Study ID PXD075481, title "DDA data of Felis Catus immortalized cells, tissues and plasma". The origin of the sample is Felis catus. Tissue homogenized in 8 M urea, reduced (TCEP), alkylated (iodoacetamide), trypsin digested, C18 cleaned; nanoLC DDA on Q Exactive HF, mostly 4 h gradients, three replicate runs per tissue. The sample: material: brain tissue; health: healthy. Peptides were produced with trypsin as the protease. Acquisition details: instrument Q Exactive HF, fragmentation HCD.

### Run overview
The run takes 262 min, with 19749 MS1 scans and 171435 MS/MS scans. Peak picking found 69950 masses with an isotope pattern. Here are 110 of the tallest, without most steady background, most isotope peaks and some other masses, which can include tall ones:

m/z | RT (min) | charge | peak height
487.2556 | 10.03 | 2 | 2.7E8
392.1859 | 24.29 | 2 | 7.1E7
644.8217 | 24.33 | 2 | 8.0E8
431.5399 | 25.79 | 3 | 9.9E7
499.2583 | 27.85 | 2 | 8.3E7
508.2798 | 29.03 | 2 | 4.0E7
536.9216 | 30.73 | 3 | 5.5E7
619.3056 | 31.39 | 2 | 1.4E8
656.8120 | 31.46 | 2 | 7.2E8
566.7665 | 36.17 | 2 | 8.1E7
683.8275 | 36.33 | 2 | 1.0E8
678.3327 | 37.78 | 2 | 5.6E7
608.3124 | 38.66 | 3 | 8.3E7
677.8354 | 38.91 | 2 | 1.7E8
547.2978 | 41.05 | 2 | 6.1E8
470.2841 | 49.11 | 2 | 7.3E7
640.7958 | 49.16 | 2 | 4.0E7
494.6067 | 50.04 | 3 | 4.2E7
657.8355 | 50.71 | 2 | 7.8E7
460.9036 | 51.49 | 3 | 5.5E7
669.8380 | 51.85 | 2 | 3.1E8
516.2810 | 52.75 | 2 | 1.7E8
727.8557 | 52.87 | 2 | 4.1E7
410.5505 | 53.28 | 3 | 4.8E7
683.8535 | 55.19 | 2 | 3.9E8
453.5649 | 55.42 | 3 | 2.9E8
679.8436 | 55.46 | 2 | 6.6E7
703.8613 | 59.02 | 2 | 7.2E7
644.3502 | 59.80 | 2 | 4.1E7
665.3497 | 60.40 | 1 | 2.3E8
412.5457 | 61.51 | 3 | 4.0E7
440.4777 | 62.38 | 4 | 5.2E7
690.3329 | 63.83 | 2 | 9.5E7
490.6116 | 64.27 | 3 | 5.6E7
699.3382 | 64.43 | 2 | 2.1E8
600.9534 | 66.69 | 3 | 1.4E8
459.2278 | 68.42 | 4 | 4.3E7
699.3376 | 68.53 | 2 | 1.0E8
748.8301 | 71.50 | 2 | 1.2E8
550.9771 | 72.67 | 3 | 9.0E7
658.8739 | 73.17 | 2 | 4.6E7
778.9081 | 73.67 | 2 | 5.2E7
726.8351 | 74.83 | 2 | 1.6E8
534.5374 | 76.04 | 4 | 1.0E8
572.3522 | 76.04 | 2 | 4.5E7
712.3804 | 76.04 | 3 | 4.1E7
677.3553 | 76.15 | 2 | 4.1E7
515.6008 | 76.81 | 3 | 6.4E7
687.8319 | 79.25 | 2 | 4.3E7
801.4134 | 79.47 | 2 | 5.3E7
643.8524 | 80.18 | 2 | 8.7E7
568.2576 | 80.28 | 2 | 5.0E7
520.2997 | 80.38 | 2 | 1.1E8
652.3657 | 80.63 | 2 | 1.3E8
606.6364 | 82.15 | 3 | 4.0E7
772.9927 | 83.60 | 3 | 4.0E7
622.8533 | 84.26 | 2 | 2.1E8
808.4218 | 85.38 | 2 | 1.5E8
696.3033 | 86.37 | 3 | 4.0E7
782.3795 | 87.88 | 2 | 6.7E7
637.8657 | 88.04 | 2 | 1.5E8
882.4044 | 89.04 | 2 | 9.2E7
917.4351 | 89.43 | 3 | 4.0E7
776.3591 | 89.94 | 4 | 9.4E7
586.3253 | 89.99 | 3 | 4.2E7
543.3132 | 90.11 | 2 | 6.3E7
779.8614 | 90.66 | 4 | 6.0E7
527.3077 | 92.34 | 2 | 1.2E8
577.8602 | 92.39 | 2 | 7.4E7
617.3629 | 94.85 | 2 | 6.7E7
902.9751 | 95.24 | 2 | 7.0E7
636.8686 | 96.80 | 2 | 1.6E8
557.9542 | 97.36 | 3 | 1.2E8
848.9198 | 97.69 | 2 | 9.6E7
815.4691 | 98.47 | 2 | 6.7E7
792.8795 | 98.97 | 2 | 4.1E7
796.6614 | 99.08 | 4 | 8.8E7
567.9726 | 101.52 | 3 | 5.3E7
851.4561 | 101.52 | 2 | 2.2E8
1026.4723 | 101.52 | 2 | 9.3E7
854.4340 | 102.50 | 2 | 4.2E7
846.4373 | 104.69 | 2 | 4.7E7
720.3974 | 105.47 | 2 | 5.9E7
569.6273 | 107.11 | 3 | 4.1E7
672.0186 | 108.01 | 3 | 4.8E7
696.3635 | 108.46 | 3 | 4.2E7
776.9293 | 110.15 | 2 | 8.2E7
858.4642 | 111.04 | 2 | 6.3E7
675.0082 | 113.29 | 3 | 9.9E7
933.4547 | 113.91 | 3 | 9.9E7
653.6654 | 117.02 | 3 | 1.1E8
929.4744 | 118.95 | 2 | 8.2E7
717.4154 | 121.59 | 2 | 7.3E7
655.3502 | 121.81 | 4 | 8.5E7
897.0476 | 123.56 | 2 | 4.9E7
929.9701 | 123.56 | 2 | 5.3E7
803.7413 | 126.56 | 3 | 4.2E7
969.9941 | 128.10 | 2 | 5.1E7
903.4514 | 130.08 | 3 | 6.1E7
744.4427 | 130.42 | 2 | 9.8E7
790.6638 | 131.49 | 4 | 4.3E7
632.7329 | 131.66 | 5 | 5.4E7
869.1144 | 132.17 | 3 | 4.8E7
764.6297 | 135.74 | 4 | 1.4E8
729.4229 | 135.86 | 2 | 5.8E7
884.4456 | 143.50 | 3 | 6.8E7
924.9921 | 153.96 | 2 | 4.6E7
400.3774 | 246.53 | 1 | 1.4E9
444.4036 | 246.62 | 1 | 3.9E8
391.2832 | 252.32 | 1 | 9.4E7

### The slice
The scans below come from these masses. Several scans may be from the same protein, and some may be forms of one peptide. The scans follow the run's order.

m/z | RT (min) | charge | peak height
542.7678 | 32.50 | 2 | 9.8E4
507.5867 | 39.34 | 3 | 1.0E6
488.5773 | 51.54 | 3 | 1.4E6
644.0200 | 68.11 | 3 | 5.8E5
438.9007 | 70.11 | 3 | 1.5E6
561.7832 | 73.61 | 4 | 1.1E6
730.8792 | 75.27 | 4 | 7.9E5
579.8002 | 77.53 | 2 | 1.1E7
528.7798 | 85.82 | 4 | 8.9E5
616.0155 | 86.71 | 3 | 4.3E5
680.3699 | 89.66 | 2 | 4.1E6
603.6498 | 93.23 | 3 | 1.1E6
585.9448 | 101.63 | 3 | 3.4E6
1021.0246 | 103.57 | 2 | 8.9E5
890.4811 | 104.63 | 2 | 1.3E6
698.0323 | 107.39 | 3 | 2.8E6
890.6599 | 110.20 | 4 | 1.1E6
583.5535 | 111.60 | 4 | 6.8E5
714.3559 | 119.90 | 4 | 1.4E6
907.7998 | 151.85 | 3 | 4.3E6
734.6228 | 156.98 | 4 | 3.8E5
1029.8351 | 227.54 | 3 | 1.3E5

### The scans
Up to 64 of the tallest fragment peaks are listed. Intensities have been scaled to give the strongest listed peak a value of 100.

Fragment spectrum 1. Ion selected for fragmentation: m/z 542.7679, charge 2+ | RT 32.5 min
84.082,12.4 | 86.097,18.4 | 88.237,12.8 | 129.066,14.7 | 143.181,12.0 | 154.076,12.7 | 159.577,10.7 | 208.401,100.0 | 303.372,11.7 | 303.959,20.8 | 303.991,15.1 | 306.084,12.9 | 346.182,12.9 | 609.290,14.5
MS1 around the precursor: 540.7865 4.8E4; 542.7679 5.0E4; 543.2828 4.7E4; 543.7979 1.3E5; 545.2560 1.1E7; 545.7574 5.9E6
Fragment annotation: 86.097 imm. L/I, 346.182 y3
Suggested sequence: QC(cam)LVTHNGR (prob. 0.45)

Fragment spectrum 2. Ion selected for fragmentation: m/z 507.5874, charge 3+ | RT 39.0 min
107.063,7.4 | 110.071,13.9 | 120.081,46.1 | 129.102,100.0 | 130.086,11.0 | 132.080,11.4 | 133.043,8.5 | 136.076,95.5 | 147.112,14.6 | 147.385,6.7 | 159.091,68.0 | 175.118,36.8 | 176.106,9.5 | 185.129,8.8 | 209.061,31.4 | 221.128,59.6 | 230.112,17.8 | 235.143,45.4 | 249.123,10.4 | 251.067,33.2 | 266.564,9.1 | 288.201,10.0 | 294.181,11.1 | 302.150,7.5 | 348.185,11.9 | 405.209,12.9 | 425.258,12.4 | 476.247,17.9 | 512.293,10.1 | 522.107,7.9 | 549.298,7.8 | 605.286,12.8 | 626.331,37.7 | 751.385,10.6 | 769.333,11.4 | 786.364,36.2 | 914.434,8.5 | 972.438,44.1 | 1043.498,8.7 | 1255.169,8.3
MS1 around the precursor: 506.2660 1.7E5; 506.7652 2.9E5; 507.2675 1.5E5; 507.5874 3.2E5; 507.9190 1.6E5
Fragment annotation: 107.063 b2-NH3 2+, 110.071 imm. H, 120.081 imm. F, 133.043 imm. C(cam), 159.091 imm. W, 175.118 y1, 288.201 y2, 425.258 y3, 512.293 y4, 549.298 b5, 626.331 y5, 769.333 y6-NH3, 786.364 y6, 972.438 y7
Suggested sequence: KTFTAWC(cam)NSHLR (prob. 0.99)

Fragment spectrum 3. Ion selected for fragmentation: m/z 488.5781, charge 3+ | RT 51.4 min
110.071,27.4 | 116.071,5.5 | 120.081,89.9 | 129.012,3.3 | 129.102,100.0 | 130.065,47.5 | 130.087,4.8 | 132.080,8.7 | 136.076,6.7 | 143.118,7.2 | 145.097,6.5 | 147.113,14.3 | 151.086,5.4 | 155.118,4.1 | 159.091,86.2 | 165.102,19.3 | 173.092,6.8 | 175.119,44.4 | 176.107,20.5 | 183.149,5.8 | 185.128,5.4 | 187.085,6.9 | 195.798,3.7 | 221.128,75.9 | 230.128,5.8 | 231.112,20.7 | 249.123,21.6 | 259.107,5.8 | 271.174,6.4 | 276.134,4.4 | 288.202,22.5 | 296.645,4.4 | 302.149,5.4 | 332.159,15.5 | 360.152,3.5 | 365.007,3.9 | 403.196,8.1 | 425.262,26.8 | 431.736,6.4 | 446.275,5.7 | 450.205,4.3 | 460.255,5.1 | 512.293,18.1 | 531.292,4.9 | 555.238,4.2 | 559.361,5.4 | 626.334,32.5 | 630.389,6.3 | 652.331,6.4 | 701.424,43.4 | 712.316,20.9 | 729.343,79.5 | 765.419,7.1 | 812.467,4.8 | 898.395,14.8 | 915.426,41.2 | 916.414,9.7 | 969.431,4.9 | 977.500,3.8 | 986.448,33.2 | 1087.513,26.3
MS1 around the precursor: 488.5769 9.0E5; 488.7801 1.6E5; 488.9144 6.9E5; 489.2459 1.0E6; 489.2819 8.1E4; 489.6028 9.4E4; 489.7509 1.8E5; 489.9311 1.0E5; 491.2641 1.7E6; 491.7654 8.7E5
Against scan 2, this peptide measures about 57.03 Da lighter. Recurring here: scan 2's y1, y2, y3, y4 and y5. Shifted by that mass: scan 2's y6 to 729.343, y7 to 915.426.
Fragment annotation: 110.071 imm. H, 120.081 imm. F, 145.097 int TA-CO, 159.091 imm. W, 173.092 int TA, 175.119 y1, 221.128 int TF-CO, 231.112 int TF-H2O, 249.123 int TF, 271.174 y2-NH3, 288.202 y2, 425.262 y3, 460.255 b4-H2O, 512.293 y4, 531.292 b5-H2O, 626.334 y5, 712.316 y6-NH3, 729.343 y6, 898.395 y7-NH3, 915.426 y7, 969.431 y8-NH3, 986.448 y8, 1087.513 y9
Suggested sequence: KTFTAWCNSHLR (prob. 0.99)

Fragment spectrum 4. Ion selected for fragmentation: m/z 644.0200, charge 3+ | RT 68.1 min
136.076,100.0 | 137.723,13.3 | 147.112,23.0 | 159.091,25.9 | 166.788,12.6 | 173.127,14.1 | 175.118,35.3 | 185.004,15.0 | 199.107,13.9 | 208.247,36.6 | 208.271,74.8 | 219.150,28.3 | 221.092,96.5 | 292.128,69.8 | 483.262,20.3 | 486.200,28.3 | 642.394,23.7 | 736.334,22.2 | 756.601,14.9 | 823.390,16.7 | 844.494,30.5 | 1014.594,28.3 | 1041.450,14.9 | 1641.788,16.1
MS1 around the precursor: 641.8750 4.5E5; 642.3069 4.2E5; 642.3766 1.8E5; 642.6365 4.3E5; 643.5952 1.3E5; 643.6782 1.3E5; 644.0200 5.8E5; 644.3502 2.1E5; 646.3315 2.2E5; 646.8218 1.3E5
Fragment annotation: 136.076 imm. Y, 175.118 y1, 199.107 int TP, 221.092 b2, 292.128 b3, 642.394 y5, 844.494 y7, 1014.594 y9
Suggested sequence: YGALPDQGIAVTTPELKR selected as M+1 (prob. 0.90)

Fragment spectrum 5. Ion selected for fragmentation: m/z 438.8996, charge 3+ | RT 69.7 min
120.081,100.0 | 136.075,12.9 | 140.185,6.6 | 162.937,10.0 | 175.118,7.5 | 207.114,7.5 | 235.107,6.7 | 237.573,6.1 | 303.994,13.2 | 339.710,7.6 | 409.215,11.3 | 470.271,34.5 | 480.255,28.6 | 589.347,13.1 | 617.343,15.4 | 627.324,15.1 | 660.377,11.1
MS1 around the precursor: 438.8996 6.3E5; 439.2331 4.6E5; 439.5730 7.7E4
Fragment annotation: 120.081 imm. F, 136.075 imm. Y, 175.118 y1, 207.114 int AY-CO, 235.107 int AY, 409.215 y3, 470.271 b4, 480.255 y4, 589.347 a5, 617.343 b5, 627.324 y5
Suggested sequence: RIAEFAFAYAR (prob. 0.99)

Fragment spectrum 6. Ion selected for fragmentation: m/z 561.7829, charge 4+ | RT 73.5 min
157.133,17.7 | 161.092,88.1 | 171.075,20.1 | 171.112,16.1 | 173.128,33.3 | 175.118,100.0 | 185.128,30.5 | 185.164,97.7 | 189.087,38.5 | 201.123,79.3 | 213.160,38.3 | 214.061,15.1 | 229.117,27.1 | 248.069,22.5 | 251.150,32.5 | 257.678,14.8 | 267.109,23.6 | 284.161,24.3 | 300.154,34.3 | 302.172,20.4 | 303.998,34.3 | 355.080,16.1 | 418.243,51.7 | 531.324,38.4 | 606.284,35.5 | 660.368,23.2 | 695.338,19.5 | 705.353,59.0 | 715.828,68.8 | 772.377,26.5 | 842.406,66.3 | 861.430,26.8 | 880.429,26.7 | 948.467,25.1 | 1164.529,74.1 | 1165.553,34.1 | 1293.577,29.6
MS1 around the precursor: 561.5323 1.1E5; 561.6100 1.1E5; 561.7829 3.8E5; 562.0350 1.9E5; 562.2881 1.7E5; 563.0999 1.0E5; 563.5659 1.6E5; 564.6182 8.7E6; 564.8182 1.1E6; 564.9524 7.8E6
Fragment annotation: 157.133 int LA-CO, 161.092 a2, 171.075 b2-H2O, 171.112 int AV, 173.128 int SL-CO, 175.118 y1, 185.128 int LA, 185.164 int VL-CO, 189.087 b2, 201.123 int SL, 213.160 int VL, 229.117 int VE, 251.150 int LH, 267.109 int HE, 284.161 b3-H2O, 300.154 int AVE, 302.172 b3, 418.243 y3, 531.324 y4, 660.368 y5, 715.828 y13 2+, 772.377 y14 2+, 861.430 y8, 948.467 y9, 1164.529 y11, 1293.577 y12
Suggested sequence: TSLAVEVLHESESGGSEIKDR selected as M+1 (prob. 0.99)

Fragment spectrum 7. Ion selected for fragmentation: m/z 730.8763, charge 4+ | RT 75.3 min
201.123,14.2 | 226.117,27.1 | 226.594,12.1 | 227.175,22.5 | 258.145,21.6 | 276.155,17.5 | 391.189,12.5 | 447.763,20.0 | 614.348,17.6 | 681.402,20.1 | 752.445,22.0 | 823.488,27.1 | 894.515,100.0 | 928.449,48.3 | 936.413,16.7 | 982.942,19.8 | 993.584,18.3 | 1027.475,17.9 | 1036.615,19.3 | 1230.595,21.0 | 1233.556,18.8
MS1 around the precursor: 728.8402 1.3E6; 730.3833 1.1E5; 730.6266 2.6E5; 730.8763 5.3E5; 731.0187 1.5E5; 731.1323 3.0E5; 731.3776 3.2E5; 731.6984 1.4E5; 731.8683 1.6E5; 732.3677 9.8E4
Fragment annotation: 226.117 int PQ, 258.145 y2-H2O, 276.155 y2, 391.189 y3, 447.763 b10 2+, 681.402 b7, 752.445 b8, 823.488 b9, 894.515 b10, 928.449 y16 2+, 993.584 b11, 1230.595 y10
Suggested sequence: VRPGSALAAAVAPQEAAEPVRDVSWDEK selected as M+1 (prob. 0.90)

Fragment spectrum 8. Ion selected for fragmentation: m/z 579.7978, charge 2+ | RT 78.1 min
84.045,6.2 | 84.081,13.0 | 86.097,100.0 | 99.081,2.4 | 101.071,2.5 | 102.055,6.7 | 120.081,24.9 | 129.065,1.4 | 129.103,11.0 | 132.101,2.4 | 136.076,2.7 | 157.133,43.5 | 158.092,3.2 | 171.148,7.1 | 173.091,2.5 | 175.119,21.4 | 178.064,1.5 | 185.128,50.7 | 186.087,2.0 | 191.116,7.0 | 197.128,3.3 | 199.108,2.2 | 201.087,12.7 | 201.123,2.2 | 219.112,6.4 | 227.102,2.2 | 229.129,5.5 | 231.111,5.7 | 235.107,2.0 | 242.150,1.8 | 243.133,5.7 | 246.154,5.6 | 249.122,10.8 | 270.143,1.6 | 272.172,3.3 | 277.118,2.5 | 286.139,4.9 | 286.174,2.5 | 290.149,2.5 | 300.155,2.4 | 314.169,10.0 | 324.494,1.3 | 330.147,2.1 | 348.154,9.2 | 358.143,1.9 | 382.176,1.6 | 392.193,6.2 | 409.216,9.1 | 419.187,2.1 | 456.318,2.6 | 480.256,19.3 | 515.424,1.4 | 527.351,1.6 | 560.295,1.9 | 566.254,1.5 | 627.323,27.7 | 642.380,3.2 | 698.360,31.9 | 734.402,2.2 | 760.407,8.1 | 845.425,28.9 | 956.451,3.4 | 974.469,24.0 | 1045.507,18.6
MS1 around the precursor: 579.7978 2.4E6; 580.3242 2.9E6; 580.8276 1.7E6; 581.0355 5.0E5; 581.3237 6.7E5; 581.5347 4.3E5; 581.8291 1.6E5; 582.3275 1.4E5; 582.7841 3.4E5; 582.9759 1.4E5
Compared with scan 5, the neutral mass is about 156.10 Da lighter. The peaks in common include scan 5's y1, y3, y4 and y5. Moved by the same mass: that scan's b4 to 314.169 (b3 here).
Fragment annotation: 84.045 imm. E-H2O, 86.097 imm. L/I, 102.055 imm. E, 120.081 imm. F, 136.076 imm. Y, 157.133 a2, 158.092 y1-NH3, 173.091 int AE-CO, 175.119 y1, 185.128 b2, 191.116 int FA-CO, 201.087 int AE, 219.112 int FA, 229.129 y2-NH3, 235.107 int AY, 246.154 y2, 249.122 int EF-CO, 277.118 int EF, 286.174 a3, 290.149 int AFA, 314.169 b3, 348.154 int AEF, 382.176 int FAY, 392.193 y3-NH3, 409.216 y3, 480.256 y4, 627.323 y5, 698.360 y6, 845.425 y7, 956.451 y8-H2O, 974.469 y8, 1045.507 y9
Suggested sequence: IAEFAFAYAR (prob. 0.99)

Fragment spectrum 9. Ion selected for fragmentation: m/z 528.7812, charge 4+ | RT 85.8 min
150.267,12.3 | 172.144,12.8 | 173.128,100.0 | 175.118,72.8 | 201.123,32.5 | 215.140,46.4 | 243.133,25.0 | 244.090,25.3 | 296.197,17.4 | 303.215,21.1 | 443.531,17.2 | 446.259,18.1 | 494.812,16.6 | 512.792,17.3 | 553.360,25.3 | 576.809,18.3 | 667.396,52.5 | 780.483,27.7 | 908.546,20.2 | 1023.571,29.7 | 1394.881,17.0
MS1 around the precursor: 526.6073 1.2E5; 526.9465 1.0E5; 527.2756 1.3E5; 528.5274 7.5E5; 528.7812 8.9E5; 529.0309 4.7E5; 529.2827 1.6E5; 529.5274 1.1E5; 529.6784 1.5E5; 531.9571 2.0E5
Fragment annotation: 173.128 a2, 175.118 y1, 201.123 b2, 215.140 int TL, 243.133 int IE, 296.197 b3-H2O, 303.215 y2, 446.259 y7-NH3 2+, 553.360 y4, 576.809 y9 2+, 667.396 y5, 780.483 y6, 908.546 y7, 1023.571 y8
Suggested sequence: ISIEMNGTLEDQLNHLKR selected as M+1 (prob. 0.80) or ISIEMN(deam)GTLEDQLNHLKR (prob. 0.15)
A deamidated peptide is hard to tell from a heavier isotope of the unmodified one.

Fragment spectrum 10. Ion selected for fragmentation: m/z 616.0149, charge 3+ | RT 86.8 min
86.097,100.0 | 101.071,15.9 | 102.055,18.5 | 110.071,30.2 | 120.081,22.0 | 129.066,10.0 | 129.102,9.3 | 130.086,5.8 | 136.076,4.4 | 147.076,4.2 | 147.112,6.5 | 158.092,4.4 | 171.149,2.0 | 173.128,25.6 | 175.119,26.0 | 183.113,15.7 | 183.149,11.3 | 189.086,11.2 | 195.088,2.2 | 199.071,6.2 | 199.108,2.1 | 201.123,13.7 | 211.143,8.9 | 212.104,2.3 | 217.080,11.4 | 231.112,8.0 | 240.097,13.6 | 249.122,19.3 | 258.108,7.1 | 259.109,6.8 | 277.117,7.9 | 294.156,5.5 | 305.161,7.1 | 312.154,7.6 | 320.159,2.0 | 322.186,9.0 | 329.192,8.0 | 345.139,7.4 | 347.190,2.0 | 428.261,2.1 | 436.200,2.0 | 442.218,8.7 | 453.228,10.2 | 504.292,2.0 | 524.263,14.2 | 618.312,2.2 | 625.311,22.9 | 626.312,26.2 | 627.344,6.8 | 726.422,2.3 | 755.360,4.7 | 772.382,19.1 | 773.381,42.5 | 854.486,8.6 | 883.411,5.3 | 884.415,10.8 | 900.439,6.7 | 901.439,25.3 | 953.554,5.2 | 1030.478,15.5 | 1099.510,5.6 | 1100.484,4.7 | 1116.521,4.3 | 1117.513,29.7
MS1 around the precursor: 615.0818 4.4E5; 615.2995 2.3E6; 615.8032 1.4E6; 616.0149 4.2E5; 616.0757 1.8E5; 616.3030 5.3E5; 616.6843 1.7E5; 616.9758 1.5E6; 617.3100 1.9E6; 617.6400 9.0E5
Fragment annotation: 86.097 imm. L/I, 101.071 imm. Q, 102.055 a1, 110.071 imm. H, 120.081 imm. F, 158.092 y1-NH3, 175.119 y1, 249.122 a2, 259.109 b2-H2O, 277.117 b2, 294.156 int VGH, 329.192 y3, 428.261 y4, 504.292 int PLVGH, 726.422 y7, 854.486 y8, 953.554 y9
Suggested sequence: EFLPLVGHVQVAQVPGR (prob. 0.90)

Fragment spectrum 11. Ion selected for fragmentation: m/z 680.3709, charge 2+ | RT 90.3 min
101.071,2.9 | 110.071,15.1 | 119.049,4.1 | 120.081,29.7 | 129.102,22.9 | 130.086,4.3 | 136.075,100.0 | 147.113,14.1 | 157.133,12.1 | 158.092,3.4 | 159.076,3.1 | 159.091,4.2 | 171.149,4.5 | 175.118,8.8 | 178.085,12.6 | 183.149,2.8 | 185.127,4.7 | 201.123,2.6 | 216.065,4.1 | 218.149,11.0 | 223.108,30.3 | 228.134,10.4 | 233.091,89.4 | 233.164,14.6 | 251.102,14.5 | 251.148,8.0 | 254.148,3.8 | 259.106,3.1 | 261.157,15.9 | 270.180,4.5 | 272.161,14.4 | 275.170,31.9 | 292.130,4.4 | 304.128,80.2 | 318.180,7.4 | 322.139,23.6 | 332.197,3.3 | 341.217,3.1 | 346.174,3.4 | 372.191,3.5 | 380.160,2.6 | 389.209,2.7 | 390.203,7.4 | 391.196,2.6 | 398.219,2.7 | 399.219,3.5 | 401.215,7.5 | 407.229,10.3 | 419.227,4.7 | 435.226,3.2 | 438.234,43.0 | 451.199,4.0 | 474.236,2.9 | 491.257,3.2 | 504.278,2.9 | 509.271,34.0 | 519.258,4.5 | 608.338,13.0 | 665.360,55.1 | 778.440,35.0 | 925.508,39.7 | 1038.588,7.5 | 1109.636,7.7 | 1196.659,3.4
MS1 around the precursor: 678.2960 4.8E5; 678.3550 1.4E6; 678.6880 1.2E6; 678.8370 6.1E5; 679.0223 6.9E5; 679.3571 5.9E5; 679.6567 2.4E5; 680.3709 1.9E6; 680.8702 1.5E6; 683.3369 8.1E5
Fragment annotation: 120.081 imm. F, 129.102 y1-H2O, 130.086 y1-NH3, 136.075 imm. Y, 147.113 y1, 157.133 int AL-CO, 159.076 int SA, 185.127 int AL, 201.123 y2-NH3, 218.149 y2, 223.108 a2, 228.134 int GVA, 233.091 b2-H2O, 233.164 int LF-CO, 251.102 b2, 254.148 int SAL-H2O, 261.157 int LF, 270.180 int LGV, 272.161 int SAL, 275.170 y3, 292.130 int AYG, 304.128 b3-H2O, 318.180 int FLG, 322.139 b3, 332.197 int ALF, 341.217 int LGVA, 391.196 int GVAY, 407.229 a4, 419.227 int SALF, 435.226 b4, 438.234 y4, 509.271 y5, 608.338 y6, 665.360 y7, 778.440 y8, 925.508 y9, 1038.588 y10, 1109.636 y11, 1196.659 y12
Suggested sequence: YSALFLGVAYGAK (prob. 0.99)

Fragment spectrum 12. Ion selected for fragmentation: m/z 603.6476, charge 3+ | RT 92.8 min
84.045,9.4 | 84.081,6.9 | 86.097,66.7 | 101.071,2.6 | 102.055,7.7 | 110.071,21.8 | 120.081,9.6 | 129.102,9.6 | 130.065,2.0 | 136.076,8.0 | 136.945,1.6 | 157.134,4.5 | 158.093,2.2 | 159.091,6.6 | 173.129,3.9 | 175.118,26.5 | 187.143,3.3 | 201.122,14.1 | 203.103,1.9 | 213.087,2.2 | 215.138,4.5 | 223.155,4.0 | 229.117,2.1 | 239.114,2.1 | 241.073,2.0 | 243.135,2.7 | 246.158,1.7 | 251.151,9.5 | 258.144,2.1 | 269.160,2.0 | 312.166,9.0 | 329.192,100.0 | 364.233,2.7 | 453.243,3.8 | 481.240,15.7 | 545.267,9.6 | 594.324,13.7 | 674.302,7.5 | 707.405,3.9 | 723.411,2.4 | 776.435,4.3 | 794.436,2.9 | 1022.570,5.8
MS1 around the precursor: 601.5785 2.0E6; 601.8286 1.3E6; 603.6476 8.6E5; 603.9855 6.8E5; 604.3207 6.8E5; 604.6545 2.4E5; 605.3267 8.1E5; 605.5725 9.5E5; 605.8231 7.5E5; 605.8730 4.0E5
Fragment annotation: 84.045 imm. E-H2O, 86.097 imm. L/I, 102.055 imm. E, 110.071 imm. H, 158.093 y1-NH3, 173.129 int LS-CO, 175.118 y1, 201.122 int LS, 203.103 a2, 213.087 b2-H2O, 215.138 int EL-CO, 223.155 int LH-CO, 229.117 int LD, 243.135 int EL, 251.151 int LH, 312.166 y3-NH3, 329.192 y3, 364.233 int LHI, 453.243 a4, 481.240 b4, 545.267 y5, 594.324 b5, 674.302 y6, 707.405 b6, 776.435 b7-H2O, 794.436 b7
Suggested sequence: TELHILSLDLETDPGR (prob. 0.99)

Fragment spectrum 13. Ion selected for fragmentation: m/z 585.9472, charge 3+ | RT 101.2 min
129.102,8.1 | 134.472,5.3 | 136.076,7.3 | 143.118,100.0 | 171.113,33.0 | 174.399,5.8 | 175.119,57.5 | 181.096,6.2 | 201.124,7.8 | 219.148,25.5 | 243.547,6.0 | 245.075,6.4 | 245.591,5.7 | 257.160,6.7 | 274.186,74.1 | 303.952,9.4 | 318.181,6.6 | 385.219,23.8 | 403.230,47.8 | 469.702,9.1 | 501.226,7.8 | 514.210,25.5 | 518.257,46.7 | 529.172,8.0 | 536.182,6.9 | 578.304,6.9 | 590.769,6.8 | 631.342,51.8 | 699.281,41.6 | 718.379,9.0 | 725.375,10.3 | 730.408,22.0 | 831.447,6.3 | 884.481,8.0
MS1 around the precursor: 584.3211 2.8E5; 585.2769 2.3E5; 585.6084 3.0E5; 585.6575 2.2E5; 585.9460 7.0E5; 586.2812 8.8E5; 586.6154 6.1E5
Fragment annotation: 136.076 imm. Y, 175.119 y1, 245.075 b2, 257.160 y2-NH3, 274.186 y2, 501.226 y4-NH3, 518.257 y4, 631.342 y5
Suggested sequence: DEARNVFYELEDVR selected as M+1 (prob. 0.65) or DEARN(deam)VFYELEDVR (prob. 0.15)
A deamidated peptide is hard to tell from a heavier isotope of the unmodified one.

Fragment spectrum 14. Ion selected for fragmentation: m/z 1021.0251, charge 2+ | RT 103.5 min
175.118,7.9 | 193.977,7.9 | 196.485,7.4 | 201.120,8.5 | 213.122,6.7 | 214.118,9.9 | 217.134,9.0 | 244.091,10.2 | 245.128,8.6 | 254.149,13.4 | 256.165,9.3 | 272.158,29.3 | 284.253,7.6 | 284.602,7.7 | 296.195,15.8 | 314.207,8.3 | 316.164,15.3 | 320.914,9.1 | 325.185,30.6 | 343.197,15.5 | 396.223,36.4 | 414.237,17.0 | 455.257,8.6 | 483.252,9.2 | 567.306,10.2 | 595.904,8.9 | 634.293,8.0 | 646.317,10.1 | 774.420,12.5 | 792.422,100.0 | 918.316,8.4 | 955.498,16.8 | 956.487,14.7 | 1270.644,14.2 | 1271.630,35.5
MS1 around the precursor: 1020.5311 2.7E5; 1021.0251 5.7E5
Fragment annotation: 201.120 b2, 214.118 int AAA, 244.091 int AGD, 254.149 int SLA-H2O, 256.165 int LAA, 272.158 int SLA, 296.195 b3-H2O, 314.207 b3, 316.164 int PFA, 343.197 int SLAA, 483.252 int PGASGL, 567.306 y5, 774.420 y8-H2O, 792.422 y8, 955.498 y9, 1270.644 y12
Suggested sequence: LSLAAAAGDPFAYPGASGLYK selected as M+1 (prob. 0.90)

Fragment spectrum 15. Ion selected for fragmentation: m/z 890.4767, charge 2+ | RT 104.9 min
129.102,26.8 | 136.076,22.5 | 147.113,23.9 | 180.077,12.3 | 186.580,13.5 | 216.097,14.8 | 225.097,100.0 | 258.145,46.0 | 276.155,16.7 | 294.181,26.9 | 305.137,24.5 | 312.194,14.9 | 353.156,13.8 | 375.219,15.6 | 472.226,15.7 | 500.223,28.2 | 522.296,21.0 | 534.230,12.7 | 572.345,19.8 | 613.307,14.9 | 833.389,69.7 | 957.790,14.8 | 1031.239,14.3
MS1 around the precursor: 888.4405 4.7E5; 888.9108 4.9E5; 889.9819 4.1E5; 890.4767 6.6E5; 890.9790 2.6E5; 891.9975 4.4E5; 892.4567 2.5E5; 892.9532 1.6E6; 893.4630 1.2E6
Fragment annotation: -
Suggested sequence: no peptide assigned

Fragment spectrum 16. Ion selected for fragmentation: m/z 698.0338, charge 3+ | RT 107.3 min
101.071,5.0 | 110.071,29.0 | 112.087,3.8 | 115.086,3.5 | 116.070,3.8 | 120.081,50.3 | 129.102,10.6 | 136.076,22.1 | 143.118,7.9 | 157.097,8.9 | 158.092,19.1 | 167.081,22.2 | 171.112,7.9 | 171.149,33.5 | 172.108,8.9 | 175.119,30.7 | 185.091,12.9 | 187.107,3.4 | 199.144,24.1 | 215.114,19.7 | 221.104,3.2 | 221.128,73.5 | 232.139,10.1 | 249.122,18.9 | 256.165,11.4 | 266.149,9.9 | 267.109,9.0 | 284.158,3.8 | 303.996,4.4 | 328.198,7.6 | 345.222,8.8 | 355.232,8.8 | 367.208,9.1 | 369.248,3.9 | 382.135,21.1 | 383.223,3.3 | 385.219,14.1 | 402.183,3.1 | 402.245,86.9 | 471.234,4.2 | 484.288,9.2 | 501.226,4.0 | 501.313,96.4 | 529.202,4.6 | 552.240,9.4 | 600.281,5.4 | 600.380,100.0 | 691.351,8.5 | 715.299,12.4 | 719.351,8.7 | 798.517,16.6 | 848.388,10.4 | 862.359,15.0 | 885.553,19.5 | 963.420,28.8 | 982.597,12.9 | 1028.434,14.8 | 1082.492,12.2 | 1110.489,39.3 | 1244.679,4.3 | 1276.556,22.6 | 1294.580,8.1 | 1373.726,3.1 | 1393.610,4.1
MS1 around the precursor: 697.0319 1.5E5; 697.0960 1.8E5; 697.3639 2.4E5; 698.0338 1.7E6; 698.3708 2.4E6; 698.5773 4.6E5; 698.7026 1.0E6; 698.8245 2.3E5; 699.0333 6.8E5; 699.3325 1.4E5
Fragment annotation: 110.071 imm. H, 112.087 imm. R-NH3, 120.081 imm. F, 129.102 int VG-CO, 136.076 imm. Y, 143.118 int GL-CO, 157.097 int VG, 158.092 y1-NH3, 167.081 int PS-H2O, 171.112 int GL, 171.149 int VV-CO, 175.119 y1, 185.091 int PS, 187.107 int SV, 199.144 int VV, 215.114 y2-NH3, 221.128 a2, 232.139 y2, 249.122 b2, 256.165 int VVG, 266.149 int PSV-H2O, 267.109 int HE, 284.158 int PSV, 328.198 y3-NH3, 345.222 y3, 355.232 int VVVG, 369.248 int VVGL, 382.135 int HED, 385.219 y4-NH3, 402.245 y4, 471.234 int YGLH, 484.288 y5-NH3, 501.313 y5, 529.202 int HEDF, 600.380 y6, 691.351 a6, 719.351 b6, 798.517 y8, 848.388 b7, 885.553 y9, 963.420 b8, 982.597 y10, 1082.492 a9, 1110.489 b9, 1244.679 y12, 1276.556 b11-H2O, 1294.580 b11, 1373.726 y13
Suggested sequence: TFYGLHEDFPSVVVVGLGR (prob. 0.99)

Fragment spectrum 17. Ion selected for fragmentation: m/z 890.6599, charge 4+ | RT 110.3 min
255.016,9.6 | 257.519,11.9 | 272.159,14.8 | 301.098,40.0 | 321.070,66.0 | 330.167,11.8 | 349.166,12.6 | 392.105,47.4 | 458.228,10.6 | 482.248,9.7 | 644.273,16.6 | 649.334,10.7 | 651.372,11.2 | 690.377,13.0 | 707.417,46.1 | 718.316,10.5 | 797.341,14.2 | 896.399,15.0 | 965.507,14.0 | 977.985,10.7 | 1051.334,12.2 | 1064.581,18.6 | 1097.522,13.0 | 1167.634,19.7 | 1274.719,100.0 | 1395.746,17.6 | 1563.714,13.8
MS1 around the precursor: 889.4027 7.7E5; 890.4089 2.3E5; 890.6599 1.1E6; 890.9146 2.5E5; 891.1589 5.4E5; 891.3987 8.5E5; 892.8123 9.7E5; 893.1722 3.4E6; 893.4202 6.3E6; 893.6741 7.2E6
Fragment annotation: 321.070 b2, 392.105 b3, 707.417 y6, 965.507 y8, 1064.581 y9, 1274.719 y11
Suggested sequence: C(cam)C(cam)ATDDPPAC(cam)YAHVFDEFKPLVEEPHNLVK selected as M+1 (prob. 0.60)

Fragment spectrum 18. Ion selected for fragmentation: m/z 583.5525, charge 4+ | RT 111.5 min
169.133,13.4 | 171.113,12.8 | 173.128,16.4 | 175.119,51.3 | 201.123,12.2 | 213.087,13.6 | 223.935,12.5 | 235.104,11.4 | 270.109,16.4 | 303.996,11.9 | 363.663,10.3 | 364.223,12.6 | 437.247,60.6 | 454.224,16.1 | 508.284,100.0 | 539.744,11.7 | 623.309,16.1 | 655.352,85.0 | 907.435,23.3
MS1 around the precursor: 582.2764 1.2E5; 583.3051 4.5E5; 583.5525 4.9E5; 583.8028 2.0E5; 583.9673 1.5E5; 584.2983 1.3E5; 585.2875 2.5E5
Fragment annotation: 173.128 a2, 175.119 y1, 201.123 b2, 213.087 int PD, 235.104 int AY, 270.109 int GPD, 437.247 y3, 454.224 b8 2+, 508.284 b5, 623.309 b6, 655.352 y5, 907.435 b8
Suggested sequence: SLLHGDFHVLSSGPDLFAYVR selected as M+1 (prob. 0.90)

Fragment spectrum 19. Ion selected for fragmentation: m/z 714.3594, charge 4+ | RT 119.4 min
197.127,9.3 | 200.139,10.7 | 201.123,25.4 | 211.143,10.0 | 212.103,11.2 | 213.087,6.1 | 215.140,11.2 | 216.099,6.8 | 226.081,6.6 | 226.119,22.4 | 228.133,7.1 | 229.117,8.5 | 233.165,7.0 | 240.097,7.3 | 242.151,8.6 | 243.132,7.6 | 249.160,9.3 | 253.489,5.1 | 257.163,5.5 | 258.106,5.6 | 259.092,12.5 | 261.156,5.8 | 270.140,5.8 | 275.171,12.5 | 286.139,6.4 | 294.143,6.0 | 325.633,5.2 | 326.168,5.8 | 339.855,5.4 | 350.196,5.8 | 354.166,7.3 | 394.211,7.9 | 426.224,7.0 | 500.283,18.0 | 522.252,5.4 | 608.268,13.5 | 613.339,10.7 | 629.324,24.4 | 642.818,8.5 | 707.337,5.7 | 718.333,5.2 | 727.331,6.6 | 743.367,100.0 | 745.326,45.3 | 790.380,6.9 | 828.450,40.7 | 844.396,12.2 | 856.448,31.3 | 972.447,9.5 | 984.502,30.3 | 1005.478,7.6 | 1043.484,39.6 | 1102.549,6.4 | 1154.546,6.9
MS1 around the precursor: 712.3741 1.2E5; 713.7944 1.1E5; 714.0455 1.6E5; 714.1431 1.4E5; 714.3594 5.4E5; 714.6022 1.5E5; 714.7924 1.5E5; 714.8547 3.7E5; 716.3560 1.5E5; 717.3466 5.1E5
Fragment annotation: 200.139 y2-H2O, 201.123 y2-NH3, 215.140 int EL-CO, 228.133 int NL, 229.117 int VE, 242.151 int LQ, 243.132 int EL, 259.092 int EE, 275.171 y3, 500.283 b4, 522.252 y10 2+, 608.268 y6, 629.324 b5, 642.818 y12 2+, 707.337 y13 2+, 743.367 b6, 745.326 y7, 828.450 a7, 844.396 y8, 856.448 b7, 972.447 y9, 984.502 b8, 1043.484 y10
Suggested sequence: TRELENLQQTVEELQAQVHSMDGAK (prob. 0.99)

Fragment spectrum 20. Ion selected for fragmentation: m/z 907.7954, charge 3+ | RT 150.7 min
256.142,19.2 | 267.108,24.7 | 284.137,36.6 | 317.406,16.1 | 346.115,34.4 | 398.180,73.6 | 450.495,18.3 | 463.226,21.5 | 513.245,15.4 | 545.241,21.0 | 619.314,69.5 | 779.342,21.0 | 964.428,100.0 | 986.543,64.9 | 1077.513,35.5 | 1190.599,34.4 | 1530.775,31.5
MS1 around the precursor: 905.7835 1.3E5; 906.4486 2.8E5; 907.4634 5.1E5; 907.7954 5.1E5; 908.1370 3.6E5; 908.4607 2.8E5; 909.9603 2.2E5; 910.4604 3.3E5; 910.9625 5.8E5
Fragment annotation: -
Suggested sequence: unidentified

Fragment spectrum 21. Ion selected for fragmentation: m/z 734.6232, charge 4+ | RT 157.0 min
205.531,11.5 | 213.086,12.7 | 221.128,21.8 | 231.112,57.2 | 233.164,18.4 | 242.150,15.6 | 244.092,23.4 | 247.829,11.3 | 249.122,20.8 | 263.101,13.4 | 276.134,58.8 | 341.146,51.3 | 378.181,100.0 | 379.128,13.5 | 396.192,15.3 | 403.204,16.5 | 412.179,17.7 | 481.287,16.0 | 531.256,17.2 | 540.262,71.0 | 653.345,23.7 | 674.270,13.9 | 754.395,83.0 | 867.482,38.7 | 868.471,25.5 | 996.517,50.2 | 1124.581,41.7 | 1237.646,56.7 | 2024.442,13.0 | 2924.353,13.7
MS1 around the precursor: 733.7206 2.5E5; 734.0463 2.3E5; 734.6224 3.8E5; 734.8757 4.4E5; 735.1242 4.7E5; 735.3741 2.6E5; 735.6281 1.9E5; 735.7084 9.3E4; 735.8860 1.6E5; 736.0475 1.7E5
Fragment annotation: 213.086 int PD, 221.128 a2, 231.112 b2-H2O, 242.150 int QL, 244.092 int DQ, 249.122 b2, 263.101 int FD, 276.134 int FQ, 341.146 int PDQ, 378.181 b3-H2O, 396.192 b3, 403.204 y3, 412.179 int PDQA, 540.262 y4, 653.345 y5, 754.395 y6, 867.482 y7, 868.471 y14-H2O 2+, 996.517 y8, 1124.581 y9, 1237.646 y10
Suggested sequence: FTFIPDQAFDQLFQLQEITLHNNR (prob. 0.90)

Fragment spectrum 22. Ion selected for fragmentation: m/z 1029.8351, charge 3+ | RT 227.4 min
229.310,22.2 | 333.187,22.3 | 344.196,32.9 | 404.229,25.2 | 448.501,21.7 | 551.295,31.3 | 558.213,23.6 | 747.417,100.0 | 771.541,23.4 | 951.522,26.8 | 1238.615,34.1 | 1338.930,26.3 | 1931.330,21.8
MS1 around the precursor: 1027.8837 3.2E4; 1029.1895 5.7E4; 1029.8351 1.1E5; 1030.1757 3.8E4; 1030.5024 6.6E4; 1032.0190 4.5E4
Fragment annotation: 333.187 y2, 344.196 int FPV, 404.229 y3, 551.295 y4, 747.417 y6, 1238.615 y11
Suggested sequence: WAAC(cam)NIYSTLNEVAAALAESGFPVFAWK selected as M+1 (prob. 0.20) or WAAC(cam)N(deam)IYSTLNEVAAALAESGFPVFAWK (prob. 0.20) or WAAC(cam)NIYSTLN(deam)EVAAALAESGFPVFAWK (prob. 0.20)
A deamidated peptide is hard to tell from a heavier isotope of the unmodified one.

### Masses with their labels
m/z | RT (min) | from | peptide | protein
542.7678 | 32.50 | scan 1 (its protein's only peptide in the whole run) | QC(cam)LVTHNGR (only a guess) | CLCN3, if the peptide is right (rests on one peptide)
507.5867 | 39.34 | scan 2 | KTFTAWC(cam)NSHLR | ACTN4
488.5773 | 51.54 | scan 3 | KTFTAWCNSHLR | ACTN4
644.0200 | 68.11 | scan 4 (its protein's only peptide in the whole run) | YGALPDQGIAVTTPELKR selected as M+1 | IGBP1 (rests on one peptide)
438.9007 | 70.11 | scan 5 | RIAEFAFAYAR | IDH3A
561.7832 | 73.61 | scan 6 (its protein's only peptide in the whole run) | TSLAVEVLHESESGGSEIKDR selected as M+1 | RTN3 (rests on one peptide)
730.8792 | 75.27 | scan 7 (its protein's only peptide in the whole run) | VRPGSALAAAVAPQEAAEPVRDVSWDEK selected as M+1 | GPRIN1 (rests on one peptide)
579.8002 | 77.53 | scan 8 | IAEFAFAYAR | IDH3A
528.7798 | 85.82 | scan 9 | ISIEMNGTLEDQLNHLKR selected as M+1 (uncertain) | ACTN4
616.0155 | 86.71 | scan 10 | EFLPLVGHVQVAQVPGR | HYI
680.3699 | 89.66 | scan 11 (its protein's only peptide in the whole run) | YSALFLGVAYGAK | ATP synthase F(0) complex subunit e, mitochondrial (A0ABI7VV31) (rests on one peptide)
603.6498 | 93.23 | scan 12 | TELHILSLDLETDPGR | Ig-like domain-containing protein (A0ABI8AEV8)
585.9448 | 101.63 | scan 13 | DEARNVFYELEDVR selected as M+1 (uncertain) | SRCIN1
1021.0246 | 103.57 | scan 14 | LSLAAAAGDPFAYPGASGLYK selected as M+1 | SRCIN1
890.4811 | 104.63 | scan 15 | unlabelled | -
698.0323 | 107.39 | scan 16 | TFYGLHEDFPSVVVVGLGR | LAP3
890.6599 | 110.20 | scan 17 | C(cam)C(cam)ATDDPPAC(cam)YAHVFDEFKPLVEEPHNLVK selected as M+1 (uncertain) | ALB, if the peptide is right
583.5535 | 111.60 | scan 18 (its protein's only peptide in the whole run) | SLLHGDFHVLSSGPDLFAYVR selected as M+1 | SLC3A2 (rests on one peptide)
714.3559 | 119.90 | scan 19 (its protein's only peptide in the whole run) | TRELENLQQTVEELQAQVHSMDGAK | GRIPAP1 (rests on one peptide)
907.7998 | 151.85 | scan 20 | unlabelled | -
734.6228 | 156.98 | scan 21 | FTFIPDQAFDQLFQLQEITLHNNR | OMG
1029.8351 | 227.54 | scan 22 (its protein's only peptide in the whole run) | WAAC(cam)NIYSTLNEVAAALAESGFPVFAWK selected as M+1 (only a guess) | AHCYL2, if the peptide is right (rests on one peptide)

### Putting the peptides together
- Scans 2, 3 and 9: 2 peptides of Actinin alpha 4 (ACTN4, A0ABI8AA22). These scans cover residues 167-178 and 788-805 of its 1078 residues.
- Scans 5 and 8: 2 peptides of Isocitrate dehydrogenase [NAD] subunit, mitochondrial (IDH3A, A0ABI7Z4Z4). These scans cover residues 170-180 of its 358 residues.
- Scans 13 and 14: 2 peptides of SRC kinase signaling inhibitor 1 (SRCIN1, A0ABI7YIY5). These scans cover residues 400-413 and 578-598 of its 1587 residues.